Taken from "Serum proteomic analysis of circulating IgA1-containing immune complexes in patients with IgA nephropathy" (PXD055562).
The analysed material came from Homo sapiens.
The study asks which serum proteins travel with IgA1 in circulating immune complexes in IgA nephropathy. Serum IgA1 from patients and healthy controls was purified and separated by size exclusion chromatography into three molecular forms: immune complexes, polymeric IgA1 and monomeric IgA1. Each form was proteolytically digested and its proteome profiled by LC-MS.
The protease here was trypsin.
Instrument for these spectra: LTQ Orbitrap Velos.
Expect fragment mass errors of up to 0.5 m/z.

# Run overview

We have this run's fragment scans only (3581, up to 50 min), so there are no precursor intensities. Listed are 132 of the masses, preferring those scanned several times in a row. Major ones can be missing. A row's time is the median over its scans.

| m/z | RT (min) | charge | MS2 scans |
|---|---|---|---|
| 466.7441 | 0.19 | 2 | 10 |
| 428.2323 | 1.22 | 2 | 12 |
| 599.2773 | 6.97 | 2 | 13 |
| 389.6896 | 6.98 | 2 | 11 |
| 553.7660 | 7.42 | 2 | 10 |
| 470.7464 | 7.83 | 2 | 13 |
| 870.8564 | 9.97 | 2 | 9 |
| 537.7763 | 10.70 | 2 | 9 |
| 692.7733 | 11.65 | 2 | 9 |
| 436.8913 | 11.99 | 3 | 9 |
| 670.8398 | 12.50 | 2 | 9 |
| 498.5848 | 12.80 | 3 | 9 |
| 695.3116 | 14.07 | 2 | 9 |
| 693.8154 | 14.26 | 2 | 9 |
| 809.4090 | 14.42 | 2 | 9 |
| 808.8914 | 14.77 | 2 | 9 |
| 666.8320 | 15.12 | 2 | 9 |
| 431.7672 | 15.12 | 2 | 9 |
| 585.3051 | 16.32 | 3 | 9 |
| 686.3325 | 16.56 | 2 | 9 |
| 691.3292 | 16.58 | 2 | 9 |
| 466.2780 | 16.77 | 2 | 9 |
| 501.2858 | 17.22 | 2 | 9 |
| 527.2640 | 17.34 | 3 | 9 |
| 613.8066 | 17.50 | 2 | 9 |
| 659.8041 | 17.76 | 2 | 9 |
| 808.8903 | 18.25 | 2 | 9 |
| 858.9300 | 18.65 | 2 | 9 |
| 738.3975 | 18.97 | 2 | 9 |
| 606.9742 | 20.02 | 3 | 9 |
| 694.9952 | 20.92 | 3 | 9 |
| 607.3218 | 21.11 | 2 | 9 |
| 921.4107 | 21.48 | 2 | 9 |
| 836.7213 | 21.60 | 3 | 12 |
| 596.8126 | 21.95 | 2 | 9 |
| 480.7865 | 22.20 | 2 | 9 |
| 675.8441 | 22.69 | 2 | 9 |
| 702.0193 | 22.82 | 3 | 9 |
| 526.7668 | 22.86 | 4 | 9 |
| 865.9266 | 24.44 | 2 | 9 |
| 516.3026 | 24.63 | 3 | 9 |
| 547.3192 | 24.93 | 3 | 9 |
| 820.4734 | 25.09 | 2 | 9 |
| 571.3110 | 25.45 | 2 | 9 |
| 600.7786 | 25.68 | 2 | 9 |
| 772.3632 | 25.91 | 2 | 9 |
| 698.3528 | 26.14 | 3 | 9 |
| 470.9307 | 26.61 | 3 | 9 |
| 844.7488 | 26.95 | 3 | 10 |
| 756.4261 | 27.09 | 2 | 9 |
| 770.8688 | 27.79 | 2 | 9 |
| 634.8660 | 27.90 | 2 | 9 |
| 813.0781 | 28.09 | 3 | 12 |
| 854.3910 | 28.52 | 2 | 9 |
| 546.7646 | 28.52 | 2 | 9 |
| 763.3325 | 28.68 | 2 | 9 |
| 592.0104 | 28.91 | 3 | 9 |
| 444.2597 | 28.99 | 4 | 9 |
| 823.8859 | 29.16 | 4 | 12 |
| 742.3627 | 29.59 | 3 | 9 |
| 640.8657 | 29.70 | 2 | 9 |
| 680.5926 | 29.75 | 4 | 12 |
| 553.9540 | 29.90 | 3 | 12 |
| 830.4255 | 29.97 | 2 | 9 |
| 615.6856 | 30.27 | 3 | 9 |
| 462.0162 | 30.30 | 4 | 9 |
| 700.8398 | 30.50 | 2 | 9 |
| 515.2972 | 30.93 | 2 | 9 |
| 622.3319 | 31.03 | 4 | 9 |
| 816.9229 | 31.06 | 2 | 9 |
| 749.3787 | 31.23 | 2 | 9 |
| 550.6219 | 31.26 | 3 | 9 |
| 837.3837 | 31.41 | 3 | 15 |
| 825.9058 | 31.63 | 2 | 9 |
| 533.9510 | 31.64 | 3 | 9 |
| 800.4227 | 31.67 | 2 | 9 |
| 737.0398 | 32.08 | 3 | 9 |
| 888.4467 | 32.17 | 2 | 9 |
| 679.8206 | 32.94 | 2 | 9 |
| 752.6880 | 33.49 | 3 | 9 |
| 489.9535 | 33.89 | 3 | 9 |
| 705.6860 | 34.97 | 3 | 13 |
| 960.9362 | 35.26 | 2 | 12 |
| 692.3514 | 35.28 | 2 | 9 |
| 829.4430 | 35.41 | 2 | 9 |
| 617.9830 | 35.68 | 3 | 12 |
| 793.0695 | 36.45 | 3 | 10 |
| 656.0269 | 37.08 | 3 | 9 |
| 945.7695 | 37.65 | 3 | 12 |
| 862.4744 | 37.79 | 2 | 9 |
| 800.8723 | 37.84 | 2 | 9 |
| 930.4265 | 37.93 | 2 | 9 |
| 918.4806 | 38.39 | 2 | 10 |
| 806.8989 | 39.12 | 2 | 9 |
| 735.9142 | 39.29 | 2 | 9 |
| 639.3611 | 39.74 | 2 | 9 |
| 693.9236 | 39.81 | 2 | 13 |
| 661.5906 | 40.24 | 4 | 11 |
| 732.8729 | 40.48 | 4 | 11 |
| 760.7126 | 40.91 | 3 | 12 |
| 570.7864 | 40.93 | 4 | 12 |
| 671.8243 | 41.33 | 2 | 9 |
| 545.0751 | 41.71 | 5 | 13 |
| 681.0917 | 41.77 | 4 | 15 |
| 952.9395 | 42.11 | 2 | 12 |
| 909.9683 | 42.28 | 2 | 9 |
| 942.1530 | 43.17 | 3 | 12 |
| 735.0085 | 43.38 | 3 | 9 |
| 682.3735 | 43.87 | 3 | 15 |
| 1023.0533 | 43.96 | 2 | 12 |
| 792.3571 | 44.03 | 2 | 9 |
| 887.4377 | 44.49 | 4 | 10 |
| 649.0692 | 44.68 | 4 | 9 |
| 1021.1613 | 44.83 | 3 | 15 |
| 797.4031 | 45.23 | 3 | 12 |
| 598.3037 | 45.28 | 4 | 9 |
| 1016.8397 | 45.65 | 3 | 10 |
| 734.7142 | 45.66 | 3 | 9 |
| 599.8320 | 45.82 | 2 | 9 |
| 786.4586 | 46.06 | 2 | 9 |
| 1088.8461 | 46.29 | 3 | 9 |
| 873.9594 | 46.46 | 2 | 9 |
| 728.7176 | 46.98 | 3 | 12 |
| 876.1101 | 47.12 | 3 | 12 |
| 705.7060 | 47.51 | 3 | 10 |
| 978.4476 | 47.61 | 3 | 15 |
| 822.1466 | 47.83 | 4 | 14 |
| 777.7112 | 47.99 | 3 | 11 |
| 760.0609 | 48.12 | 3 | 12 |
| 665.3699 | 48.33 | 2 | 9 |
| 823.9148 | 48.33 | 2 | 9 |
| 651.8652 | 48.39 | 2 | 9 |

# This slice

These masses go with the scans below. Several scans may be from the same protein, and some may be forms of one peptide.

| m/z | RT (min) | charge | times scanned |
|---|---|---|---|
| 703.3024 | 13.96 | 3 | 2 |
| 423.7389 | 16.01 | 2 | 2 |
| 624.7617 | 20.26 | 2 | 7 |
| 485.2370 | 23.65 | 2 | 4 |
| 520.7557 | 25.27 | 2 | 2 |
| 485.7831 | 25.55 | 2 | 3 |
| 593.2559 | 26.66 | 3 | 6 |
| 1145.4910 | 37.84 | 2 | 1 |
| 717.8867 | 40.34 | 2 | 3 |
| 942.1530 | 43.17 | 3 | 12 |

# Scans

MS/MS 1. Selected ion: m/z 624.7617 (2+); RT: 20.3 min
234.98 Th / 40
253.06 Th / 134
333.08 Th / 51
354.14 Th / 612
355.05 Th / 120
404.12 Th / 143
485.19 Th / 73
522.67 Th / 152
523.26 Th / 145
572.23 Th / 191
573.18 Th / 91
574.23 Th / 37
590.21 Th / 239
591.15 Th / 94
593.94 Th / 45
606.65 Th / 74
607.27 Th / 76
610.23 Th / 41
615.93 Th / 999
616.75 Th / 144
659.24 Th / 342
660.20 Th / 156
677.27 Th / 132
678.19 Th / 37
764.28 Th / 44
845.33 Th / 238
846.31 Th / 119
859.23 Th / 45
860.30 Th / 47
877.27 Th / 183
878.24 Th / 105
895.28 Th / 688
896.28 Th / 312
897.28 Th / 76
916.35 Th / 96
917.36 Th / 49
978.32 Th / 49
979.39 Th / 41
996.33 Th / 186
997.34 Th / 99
Fragment matches: y2 +PH 253.06, y3 +T 354.14, y4 +M 485.19, y5 +S 572.23, y6 +S 659.24, y7 +W 845.33, y8 +A 916.35, y9 2+ +Q 522.67, b3 +TCQ 333.08, b4 +A 404.12, b5 +W 590.21, b6 +S 677.27, b7 +S 764.28, b8 +M 895.28, b9 +T 996.33, y2-H2O 234.98, b8-H2O 877.27, b9-H2O 978.32, prec-H2O 2+ 615.93, y3 isotope 355.05, b5 isotope 591.15, b6 isotope 678.19, y7 isotope 846.31, b8 isotope 896.28, y8 isotope 917.36, b9 isotope 997.34
Suggested sequence: TCQAWSSMTPH (prob. 99%)

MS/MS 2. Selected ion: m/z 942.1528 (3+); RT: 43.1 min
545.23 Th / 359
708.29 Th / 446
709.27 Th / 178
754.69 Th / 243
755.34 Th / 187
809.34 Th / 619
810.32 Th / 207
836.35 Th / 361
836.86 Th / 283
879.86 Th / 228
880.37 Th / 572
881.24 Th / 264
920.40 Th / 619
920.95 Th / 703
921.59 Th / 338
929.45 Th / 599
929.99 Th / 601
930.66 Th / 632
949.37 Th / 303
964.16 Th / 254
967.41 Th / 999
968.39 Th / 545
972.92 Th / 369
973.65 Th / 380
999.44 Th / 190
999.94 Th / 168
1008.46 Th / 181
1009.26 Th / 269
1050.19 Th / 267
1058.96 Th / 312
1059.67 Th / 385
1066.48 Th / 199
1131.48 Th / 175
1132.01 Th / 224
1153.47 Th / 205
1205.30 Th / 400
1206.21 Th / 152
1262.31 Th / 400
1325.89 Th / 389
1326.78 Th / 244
Fragment matches: y4 545.23, y5 +Y 708.29, y6 +T 809.34, y7 +A 880.37, y8 +S 967.41, y9 +V 1066.48, y10 +S 1153.47, b13 2+ 754.69, b14 2+ +Y 836.35, b15 2+ +S 879.86, b16 2+ +V 929.45, b17 2+ +S 972.92, b18 2+ +A 1008.46, b19 2+ +T 1058.96, b21 2+ +YE 1205.30, b23 2+ +LQ 1325.89, b17-H2O 2+ 964.16, b18-H2O 2+ 999.44, b19-H2O 2+ 1050.19, b20-H2O 2+ 1131.48, y5 isotope 709.27, y6 isotope 810.32, y7 isotope 881.24, y8 isotope 968.39
Suggested sequence: LELELRPTGEIEQYSVSATYELQR (prob. 90%)

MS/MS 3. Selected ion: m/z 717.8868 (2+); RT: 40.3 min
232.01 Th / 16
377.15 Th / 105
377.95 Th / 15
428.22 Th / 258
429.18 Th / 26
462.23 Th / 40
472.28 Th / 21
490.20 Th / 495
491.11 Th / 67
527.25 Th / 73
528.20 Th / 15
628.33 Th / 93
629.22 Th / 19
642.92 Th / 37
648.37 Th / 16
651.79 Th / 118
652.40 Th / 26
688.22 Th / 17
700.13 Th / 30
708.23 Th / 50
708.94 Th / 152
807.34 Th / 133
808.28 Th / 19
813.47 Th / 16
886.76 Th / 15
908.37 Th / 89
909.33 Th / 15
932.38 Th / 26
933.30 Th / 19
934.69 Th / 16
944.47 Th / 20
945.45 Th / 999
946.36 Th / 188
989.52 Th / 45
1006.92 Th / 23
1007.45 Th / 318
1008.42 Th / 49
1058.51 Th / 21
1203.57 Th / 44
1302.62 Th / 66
Fragment matches: y4 428.22, y5 +V 527.25, y6 +T 628.33, y9 +PGY 945.45, y10 +I 1058.51, b3 +TFQ 377.15, b4 +I 490.20, b7 +PGY 807.34, b8 +T 908.37, b9 +V 1007.45, b11 +PV 1203.57, b12 +V 1302.62, b4-H2O 472.28, b9-H2O 989.52, a4 462.23, prec-H2O 2+ 708.94, b3 isotope 377.95, y4 isotope 429.18, b4 isotope 491.11, y5 isotope 528.20, y6 isotope 629.22, b7 isotope 808.28, b8 isotope 909.33, y9 isotope 946.36, b9 isotope 1008.42
Suggested sequence: TFQIPGYTVPVVN (prob. 99%)

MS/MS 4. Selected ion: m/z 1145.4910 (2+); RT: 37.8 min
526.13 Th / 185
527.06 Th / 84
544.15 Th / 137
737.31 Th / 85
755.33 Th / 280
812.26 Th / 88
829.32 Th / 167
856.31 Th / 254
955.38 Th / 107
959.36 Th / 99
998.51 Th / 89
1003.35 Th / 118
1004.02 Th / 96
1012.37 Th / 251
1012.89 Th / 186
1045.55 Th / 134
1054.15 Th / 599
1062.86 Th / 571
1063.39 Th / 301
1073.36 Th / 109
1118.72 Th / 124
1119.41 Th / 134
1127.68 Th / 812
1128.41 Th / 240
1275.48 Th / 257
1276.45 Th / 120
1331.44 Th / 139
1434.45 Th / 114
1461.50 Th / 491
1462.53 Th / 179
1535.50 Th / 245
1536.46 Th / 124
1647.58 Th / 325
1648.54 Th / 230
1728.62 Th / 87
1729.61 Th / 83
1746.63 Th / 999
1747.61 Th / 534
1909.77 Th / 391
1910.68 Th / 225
Fragment matches: y4 544.15, y6 +WV 829.32, y11 1331.44, y12 +C 1434.45, y13 +T 1535.50, b7 755.33, b8 +T 856.31, b9 +C 959.36, b10 +N 1073.36, b12 +SD 1275.48, b14 +GE 1461.50, b15 +W 1647.58, b16 +V 1746.63, b17 +Y 1909.77, b17 2+ 955.38, b18 2+ +N 1012.37, b19 2+ +T 1062.86, y4-H2O 526.13, y6-NH3 812.26, b7-H2O 737.31, b16-H2O 1728.62, y4-H2O isotope 527.06, b12 isotope 1276.45, b14 isotope 1462.53, y13 isotope 1536.46, b16 isotope 1747.61, b17 isotope 1910.68
Suggested sequence: SHSTQTLTCNSDGEWVYNTF (prob. 99%)

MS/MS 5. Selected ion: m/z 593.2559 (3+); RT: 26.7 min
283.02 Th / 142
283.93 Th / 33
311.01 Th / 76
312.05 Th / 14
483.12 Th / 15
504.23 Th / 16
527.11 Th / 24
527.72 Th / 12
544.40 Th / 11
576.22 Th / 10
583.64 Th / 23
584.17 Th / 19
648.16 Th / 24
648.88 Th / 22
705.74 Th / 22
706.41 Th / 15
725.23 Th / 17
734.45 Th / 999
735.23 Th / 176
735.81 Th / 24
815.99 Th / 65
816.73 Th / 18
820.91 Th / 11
Fragment matches: y9 2+ 527.11, y10 2+ +I 583.64, y11 2+ +E 648.16, y12 2+ +D 705.74, y13 2+ +G 734.45, y14 2+ +Y 815.99, b2 +FY 311.01, a2 283.02
Suggested sequence: FYGDEISFSCHETSR (prob. 90%)

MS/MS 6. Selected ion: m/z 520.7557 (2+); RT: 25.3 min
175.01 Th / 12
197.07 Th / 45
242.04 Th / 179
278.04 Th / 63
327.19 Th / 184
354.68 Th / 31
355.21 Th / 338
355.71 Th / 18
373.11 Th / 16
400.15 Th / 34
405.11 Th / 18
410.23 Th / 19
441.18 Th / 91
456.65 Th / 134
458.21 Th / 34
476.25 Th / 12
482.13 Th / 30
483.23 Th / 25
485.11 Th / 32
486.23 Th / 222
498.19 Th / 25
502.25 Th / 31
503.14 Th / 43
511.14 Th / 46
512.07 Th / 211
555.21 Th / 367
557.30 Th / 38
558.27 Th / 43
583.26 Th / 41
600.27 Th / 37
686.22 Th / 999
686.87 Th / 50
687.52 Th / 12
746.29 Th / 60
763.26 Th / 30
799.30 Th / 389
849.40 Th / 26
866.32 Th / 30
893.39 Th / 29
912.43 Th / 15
Fragment matches: y1 +R 175.01, y2 +C 278.04, y3 +Y 441.18, y4 +N 555.21, y5 +M 686.22, y6 +I 799.30, y6 2+ 400.15, y7 +L 912.43, y7 2+ 456.65, y8 2+ +G 485.11, b3 +AGL 242.04, b4 +I 355.21, b5 +M 486.23, b6 +N 600.27, b7 +Y 763.26, b8 +C 866.32, b6-NH3 583.26, b7-NH3 746.29, b8-NH3 849.40, a4 327.19, a5 458.21
Suggested sequence: AGLIMNYCR (prob. 99%)

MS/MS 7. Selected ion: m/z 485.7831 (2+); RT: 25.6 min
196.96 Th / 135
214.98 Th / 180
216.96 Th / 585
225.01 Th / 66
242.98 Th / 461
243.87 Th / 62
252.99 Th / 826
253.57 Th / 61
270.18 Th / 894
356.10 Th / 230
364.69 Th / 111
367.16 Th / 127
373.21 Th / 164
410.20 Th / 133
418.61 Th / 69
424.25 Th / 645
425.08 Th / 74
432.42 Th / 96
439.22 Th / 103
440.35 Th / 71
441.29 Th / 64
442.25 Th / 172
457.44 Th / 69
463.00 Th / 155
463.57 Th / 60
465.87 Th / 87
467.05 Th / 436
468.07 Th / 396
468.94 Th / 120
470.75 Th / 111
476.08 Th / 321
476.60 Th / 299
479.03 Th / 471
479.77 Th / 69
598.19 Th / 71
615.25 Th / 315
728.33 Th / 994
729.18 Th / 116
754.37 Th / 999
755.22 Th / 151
Fragment matches: y2 +PT 216.96, y3 +R 373.21, y5 +EL 615.25, y6 +L 728.33, y6 2+ 364.69, b2 +LE 242.98, b3 +L 356.10, b6 +ELR 754.37, b2-H2O 225.01, a2 214.98, prec-H2O 2+ 476.60, y6 isotope 729.18, b6 isotope 755.22
Suggested sequence: LELELRPT (prob. 95%)

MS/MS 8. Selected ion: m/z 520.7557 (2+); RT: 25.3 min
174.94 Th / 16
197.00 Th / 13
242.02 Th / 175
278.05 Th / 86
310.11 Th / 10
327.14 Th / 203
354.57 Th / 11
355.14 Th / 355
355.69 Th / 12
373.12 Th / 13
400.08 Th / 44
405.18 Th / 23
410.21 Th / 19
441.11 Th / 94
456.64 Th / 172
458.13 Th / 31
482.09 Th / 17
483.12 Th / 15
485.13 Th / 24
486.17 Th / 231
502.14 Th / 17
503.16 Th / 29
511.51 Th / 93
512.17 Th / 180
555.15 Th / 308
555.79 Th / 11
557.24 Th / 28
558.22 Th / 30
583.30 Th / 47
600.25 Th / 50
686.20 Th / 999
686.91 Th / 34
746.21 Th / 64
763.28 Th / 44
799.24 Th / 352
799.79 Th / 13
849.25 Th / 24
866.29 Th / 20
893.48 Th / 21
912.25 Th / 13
Same precursor as scan 6 and at about the same time. Shared peaks include scan 6's y2, y3, y4, y5, y6, y6 2+, y7 2+ and y8 2+.
Fragment matches: y2 +CR 278.05, y3 +Y 441.11, y4 +N 555.15, y5 +M 686.20, y6 +I 799.24, y6 2+ 400.08, y7 2+ +L 456.64, y8 2+ +G 485.13, b3 +AGL 242.02, b4 +I 355.14, b5 +M 486.17, b6 +N 600.25, b7 +Y 763.28, b8 +C 866.29, b6-NH3 583.30, b7-NH3 746.21, b8-NH3 849.25, a4 327.14, a5 458.13, prec-H2O 2+ 511.51
Suggested sequence: AGLIMNYCR (prob. 99%)

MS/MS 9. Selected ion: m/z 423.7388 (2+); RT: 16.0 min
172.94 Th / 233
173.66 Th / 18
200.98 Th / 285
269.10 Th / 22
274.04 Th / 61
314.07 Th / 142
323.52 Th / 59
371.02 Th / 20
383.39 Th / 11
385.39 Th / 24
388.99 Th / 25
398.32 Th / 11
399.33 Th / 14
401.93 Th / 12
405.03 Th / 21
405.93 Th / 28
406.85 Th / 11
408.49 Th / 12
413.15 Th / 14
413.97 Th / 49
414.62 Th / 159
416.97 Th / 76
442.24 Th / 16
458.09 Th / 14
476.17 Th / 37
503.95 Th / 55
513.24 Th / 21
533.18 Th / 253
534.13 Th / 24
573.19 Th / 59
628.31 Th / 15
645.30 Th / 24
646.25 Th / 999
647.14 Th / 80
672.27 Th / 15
Fragment matches: y2 +VR 274.04, y3 +D 388.99, y4 +S 476.17, y5 +G 533.18, y6 +L 646.25, y6 2+ 323.52, b2 +SI 200.98, b3 +L 314.07, b6 +GSD 573.19, b7 +V 672.27, a2 172.94, prec-H2O 2+ 414.62, y5 isotope 534.13, y6 isotope 647.14
Suggested sequence: SILGSDVR (prob. 99%)

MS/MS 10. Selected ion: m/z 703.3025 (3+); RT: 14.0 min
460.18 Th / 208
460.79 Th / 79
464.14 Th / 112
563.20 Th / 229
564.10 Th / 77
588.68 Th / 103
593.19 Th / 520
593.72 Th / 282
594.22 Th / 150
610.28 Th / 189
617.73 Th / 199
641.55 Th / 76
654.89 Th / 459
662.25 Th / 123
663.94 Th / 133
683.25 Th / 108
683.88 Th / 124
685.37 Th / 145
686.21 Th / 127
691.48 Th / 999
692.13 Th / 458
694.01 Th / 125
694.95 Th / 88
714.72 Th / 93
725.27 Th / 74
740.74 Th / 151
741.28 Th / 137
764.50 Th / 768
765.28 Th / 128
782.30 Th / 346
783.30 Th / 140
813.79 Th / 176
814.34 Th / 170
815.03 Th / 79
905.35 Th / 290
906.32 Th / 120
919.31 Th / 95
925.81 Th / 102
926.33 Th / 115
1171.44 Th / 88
Fragment matches: y5 610.28, y6 +D 725.27, y7 +G 782.30, y8 +H 919.31, y8 2+ 460.18, y10 2+ +CY 593.19, y12 2+ +QD 714.72, y13 2+ +V 764.50, y14 2+ +V 813.79, y16 2+ +SH 926.33, y16 3+ 617.73, b11 2+ 663.94, b12 2+ +G 692.13, b4-H2O 464.14, b5-H2O 563.20, b6-H2O 662.25, b8-H2O 905.35, b10-H2O 1171.44, b11-H2O 2+ 654.89, b12-H2O 2+ 683.25, b5-H2O isotope 564.10, y7 isotope 783.30, b8-H2O isotope 906.32
Suggested sequence: EQSHVVQDCYHGDGQSYR (prob. 99%)

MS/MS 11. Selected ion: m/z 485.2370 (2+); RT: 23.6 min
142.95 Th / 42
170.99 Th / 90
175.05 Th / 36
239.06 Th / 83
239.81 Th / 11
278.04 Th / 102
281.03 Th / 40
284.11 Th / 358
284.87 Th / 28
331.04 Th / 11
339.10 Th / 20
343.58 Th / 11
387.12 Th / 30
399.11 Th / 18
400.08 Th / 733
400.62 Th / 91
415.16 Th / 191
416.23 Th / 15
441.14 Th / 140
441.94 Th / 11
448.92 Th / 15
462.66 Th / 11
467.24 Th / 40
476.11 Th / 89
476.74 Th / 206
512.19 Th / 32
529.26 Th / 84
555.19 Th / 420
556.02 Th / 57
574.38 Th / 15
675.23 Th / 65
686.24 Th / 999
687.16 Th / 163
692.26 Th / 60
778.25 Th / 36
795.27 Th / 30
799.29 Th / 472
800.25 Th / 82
Compared with scan 6, the neutral mass is about 71.04 Da lighter. Shared peaks include scan 6's y1, y2, y3, y4, y5, y6 and y6 2+. Shifted by that mass: that scan's b3 to 170.99 (b2 here), b4 to 284.11 (b3 here), b5 to 415.16 (b4 here), b6 to 529.26 (b5 here), b7 to 692.26 (b6 here).
Fragment matches: y1 +R 175.05, y2 +C 278.04, y3 +Y 441.14, y4 +N 555.19, y5 +M 686.24, y6 +I 799.29, y6 2+ 400.08, b2 +GL 170.99, b3 +I 284.11, b4 +M 415.16, b5 +N 529.26, b6 +Y 692.26, b7 +C 795.27, b5-NH3 512.19, b6-NH3 675.23, b7-NH3 778.25, a2 142.95, a4 387.12, prec-H2O 2+ 476.11, b4 isotope 416.23, y4 isotope 556.02, y5 isotope 687.16, y6 isotope 800.25
Suggested sequence: GLIMNYCR (prob. 99%)

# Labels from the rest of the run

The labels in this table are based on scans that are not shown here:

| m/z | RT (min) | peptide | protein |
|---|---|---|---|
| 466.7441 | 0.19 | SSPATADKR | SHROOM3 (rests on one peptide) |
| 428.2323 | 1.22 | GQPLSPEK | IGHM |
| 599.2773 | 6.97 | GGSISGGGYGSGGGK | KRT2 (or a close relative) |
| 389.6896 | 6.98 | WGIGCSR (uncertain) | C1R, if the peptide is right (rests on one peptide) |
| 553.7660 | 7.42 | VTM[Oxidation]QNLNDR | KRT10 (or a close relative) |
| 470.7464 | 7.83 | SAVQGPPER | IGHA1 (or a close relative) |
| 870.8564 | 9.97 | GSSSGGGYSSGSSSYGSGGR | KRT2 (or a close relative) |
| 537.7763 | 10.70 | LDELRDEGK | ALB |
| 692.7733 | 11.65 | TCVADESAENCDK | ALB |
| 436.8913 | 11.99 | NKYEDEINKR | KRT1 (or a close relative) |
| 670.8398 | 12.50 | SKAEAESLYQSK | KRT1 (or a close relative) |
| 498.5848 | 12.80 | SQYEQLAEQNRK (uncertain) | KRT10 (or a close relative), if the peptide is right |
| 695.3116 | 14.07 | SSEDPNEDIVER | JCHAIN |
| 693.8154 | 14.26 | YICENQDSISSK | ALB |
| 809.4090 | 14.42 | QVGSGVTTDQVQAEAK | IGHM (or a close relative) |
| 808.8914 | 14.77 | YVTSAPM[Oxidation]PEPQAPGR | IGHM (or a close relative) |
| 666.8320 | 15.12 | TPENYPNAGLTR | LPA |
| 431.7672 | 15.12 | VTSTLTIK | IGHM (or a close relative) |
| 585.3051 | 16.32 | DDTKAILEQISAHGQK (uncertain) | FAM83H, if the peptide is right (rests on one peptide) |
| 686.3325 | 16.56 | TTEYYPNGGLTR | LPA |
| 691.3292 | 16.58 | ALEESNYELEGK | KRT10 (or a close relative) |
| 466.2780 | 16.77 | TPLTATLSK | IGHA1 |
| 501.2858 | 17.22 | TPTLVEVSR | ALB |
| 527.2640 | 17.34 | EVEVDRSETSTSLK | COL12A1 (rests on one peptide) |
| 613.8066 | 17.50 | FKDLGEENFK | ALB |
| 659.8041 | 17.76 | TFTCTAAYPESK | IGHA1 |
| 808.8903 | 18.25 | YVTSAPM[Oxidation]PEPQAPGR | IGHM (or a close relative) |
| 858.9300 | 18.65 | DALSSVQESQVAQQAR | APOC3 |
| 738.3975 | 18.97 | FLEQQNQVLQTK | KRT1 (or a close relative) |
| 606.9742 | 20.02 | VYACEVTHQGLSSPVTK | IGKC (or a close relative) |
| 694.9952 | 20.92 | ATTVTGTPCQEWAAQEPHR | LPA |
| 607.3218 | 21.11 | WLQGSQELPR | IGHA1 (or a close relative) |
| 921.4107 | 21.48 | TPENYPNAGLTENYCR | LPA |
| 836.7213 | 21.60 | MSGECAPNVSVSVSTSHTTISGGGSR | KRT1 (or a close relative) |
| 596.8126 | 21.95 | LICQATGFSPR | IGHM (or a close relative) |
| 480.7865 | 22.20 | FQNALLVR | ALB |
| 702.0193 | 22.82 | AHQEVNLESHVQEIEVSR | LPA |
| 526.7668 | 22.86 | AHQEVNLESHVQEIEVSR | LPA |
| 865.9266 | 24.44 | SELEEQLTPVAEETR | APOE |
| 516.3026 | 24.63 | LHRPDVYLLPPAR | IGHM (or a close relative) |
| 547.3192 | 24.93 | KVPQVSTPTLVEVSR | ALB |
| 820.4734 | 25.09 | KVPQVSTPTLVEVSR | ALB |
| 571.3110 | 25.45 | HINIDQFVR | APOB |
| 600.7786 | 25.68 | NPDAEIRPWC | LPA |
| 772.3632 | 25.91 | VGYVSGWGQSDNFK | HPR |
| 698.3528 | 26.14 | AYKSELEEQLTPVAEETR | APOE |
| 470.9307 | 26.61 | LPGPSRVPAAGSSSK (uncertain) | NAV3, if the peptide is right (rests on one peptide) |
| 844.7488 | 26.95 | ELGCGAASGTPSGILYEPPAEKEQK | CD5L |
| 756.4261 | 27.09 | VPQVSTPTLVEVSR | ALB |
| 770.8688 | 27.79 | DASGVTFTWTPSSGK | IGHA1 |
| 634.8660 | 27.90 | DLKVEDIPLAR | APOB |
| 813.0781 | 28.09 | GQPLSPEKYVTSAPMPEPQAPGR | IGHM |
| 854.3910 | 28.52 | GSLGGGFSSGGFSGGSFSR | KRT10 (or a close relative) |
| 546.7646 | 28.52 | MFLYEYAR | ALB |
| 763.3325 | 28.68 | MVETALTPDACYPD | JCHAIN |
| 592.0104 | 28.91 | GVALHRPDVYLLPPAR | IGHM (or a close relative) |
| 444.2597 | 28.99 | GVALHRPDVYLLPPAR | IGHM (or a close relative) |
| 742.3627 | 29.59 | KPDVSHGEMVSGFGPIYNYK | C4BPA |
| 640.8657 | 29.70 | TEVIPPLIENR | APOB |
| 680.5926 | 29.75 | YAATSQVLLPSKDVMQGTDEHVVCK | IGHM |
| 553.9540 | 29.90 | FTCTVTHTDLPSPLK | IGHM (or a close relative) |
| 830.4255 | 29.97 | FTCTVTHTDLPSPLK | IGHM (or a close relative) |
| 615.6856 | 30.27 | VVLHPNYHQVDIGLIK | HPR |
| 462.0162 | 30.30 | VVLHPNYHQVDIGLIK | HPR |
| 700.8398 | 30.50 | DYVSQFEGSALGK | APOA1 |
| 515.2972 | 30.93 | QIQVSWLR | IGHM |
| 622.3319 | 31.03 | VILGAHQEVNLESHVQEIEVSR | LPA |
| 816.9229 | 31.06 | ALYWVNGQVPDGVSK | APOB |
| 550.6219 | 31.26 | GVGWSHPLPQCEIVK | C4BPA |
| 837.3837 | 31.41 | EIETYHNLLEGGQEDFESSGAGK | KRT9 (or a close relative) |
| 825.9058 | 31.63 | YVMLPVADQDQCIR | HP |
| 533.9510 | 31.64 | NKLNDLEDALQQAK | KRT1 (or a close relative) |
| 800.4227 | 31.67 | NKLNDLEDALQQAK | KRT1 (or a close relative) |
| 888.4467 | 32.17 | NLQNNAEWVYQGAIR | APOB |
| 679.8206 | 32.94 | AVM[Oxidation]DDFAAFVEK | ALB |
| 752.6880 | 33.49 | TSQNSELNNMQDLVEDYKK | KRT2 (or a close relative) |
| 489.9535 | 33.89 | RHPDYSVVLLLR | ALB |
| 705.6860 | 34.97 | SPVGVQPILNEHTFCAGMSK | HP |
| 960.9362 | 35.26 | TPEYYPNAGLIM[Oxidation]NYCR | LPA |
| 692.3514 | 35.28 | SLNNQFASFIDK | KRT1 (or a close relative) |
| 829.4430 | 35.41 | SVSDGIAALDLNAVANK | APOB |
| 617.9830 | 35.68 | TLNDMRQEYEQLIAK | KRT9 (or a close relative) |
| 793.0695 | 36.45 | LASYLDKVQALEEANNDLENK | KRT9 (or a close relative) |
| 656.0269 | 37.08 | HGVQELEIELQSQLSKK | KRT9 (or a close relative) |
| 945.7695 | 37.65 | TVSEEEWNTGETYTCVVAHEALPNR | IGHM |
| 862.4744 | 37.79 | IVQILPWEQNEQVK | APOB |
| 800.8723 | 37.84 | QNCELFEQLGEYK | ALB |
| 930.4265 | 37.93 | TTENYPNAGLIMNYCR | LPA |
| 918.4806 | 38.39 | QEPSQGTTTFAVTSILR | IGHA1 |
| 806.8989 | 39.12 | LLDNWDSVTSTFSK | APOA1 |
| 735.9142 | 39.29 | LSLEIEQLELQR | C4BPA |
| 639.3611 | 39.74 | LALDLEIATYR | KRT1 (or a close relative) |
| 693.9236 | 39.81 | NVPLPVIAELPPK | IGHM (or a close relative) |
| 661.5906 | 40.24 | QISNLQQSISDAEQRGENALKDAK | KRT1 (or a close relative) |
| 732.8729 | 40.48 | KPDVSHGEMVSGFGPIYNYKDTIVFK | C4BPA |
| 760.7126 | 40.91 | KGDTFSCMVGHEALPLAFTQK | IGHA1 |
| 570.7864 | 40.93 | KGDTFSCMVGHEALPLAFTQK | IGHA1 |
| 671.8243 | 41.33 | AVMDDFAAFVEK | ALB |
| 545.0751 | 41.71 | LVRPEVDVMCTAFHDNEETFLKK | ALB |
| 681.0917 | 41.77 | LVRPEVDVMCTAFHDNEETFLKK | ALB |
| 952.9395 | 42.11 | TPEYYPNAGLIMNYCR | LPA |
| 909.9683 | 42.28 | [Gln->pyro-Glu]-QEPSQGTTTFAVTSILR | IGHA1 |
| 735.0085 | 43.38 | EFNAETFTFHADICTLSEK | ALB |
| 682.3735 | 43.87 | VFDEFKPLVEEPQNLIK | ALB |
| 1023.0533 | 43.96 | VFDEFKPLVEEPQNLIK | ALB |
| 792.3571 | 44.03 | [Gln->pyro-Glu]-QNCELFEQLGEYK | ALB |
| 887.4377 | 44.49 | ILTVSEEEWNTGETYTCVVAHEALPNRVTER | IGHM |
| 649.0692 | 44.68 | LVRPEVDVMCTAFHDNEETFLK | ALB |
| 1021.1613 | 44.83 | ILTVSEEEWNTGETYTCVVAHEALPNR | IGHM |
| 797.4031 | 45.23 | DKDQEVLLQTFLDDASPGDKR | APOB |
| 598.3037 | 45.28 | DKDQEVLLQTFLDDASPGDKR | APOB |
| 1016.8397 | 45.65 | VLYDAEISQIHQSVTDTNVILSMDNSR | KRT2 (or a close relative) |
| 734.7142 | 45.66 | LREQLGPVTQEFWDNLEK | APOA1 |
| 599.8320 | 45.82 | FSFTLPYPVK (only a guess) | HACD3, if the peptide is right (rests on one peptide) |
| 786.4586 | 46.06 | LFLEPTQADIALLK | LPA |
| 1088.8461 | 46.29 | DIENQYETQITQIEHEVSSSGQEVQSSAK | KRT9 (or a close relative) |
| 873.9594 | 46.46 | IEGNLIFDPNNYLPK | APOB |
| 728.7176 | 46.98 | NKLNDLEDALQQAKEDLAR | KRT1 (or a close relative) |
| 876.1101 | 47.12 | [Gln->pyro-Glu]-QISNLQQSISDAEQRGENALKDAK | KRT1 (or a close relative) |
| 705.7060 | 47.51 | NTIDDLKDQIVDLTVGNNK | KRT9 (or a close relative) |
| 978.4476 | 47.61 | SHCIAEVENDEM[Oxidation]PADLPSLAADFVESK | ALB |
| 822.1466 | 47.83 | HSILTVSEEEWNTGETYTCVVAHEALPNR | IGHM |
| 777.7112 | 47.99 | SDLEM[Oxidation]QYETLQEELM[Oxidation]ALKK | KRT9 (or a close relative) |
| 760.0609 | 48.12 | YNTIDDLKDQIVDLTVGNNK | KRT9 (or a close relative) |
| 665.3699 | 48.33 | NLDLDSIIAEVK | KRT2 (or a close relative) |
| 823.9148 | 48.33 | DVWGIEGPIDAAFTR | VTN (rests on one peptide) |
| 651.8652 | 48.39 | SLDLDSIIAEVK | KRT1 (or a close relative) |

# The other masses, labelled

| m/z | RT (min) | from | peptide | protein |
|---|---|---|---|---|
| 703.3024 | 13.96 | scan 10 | EQSHVVQDCYHGDGQSYR | LPA |
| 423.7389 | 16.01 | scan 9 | SILGSDVR | APOB |
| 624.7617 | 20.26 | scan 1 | TCQAWSSMTPH | LPA (or a close relative) |
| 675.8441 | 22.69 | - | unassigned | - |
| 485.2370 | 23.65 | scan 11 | GLIMNYCR | LPA |
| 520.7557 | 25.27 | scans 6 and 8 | AGLIMNYCR | LPA |
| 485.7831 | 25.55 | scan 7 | LELELRPT | APOB |
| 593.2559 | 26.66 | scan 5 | FYGDEISFSCHETSR | C4BPA |
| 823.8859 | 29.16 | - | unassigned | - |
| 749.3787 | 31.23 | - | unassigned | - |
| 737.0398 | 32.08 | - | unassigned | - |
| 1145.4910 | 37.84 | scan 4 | SHSTQTLTCNSDGEWVYNTF | C4BPA |
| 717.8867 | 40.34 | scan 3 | TFQIPGYTVPVVN | APOB |
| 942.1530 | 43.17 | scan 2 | LELELRPTGEIEQYSVSATYELQR | APOB |

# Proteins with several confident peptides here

- Scans 1, 6, 8, 10 and 11: 4 peptides of Apolipoprotein(a) (LPA, P08519). These scans cover residues 20-37, 48-58 and 70-78 of its 2040 residues. 1 of the peptides could also come from a close relative.
- Scans 2, 3, 7 and 9: 4 peptides of Apolipoprotein B-100 (APOB, P04114). These scans cover residues 1001-1024, 3245-3257 and 3284-3291 of its 4563 residues.
- Scans 4 and 5: 2 peptides of C4b-binding protein alpha chain (C4BPA, P04003). These scans cover residues 88-107 and 390-404 of its 597 residues.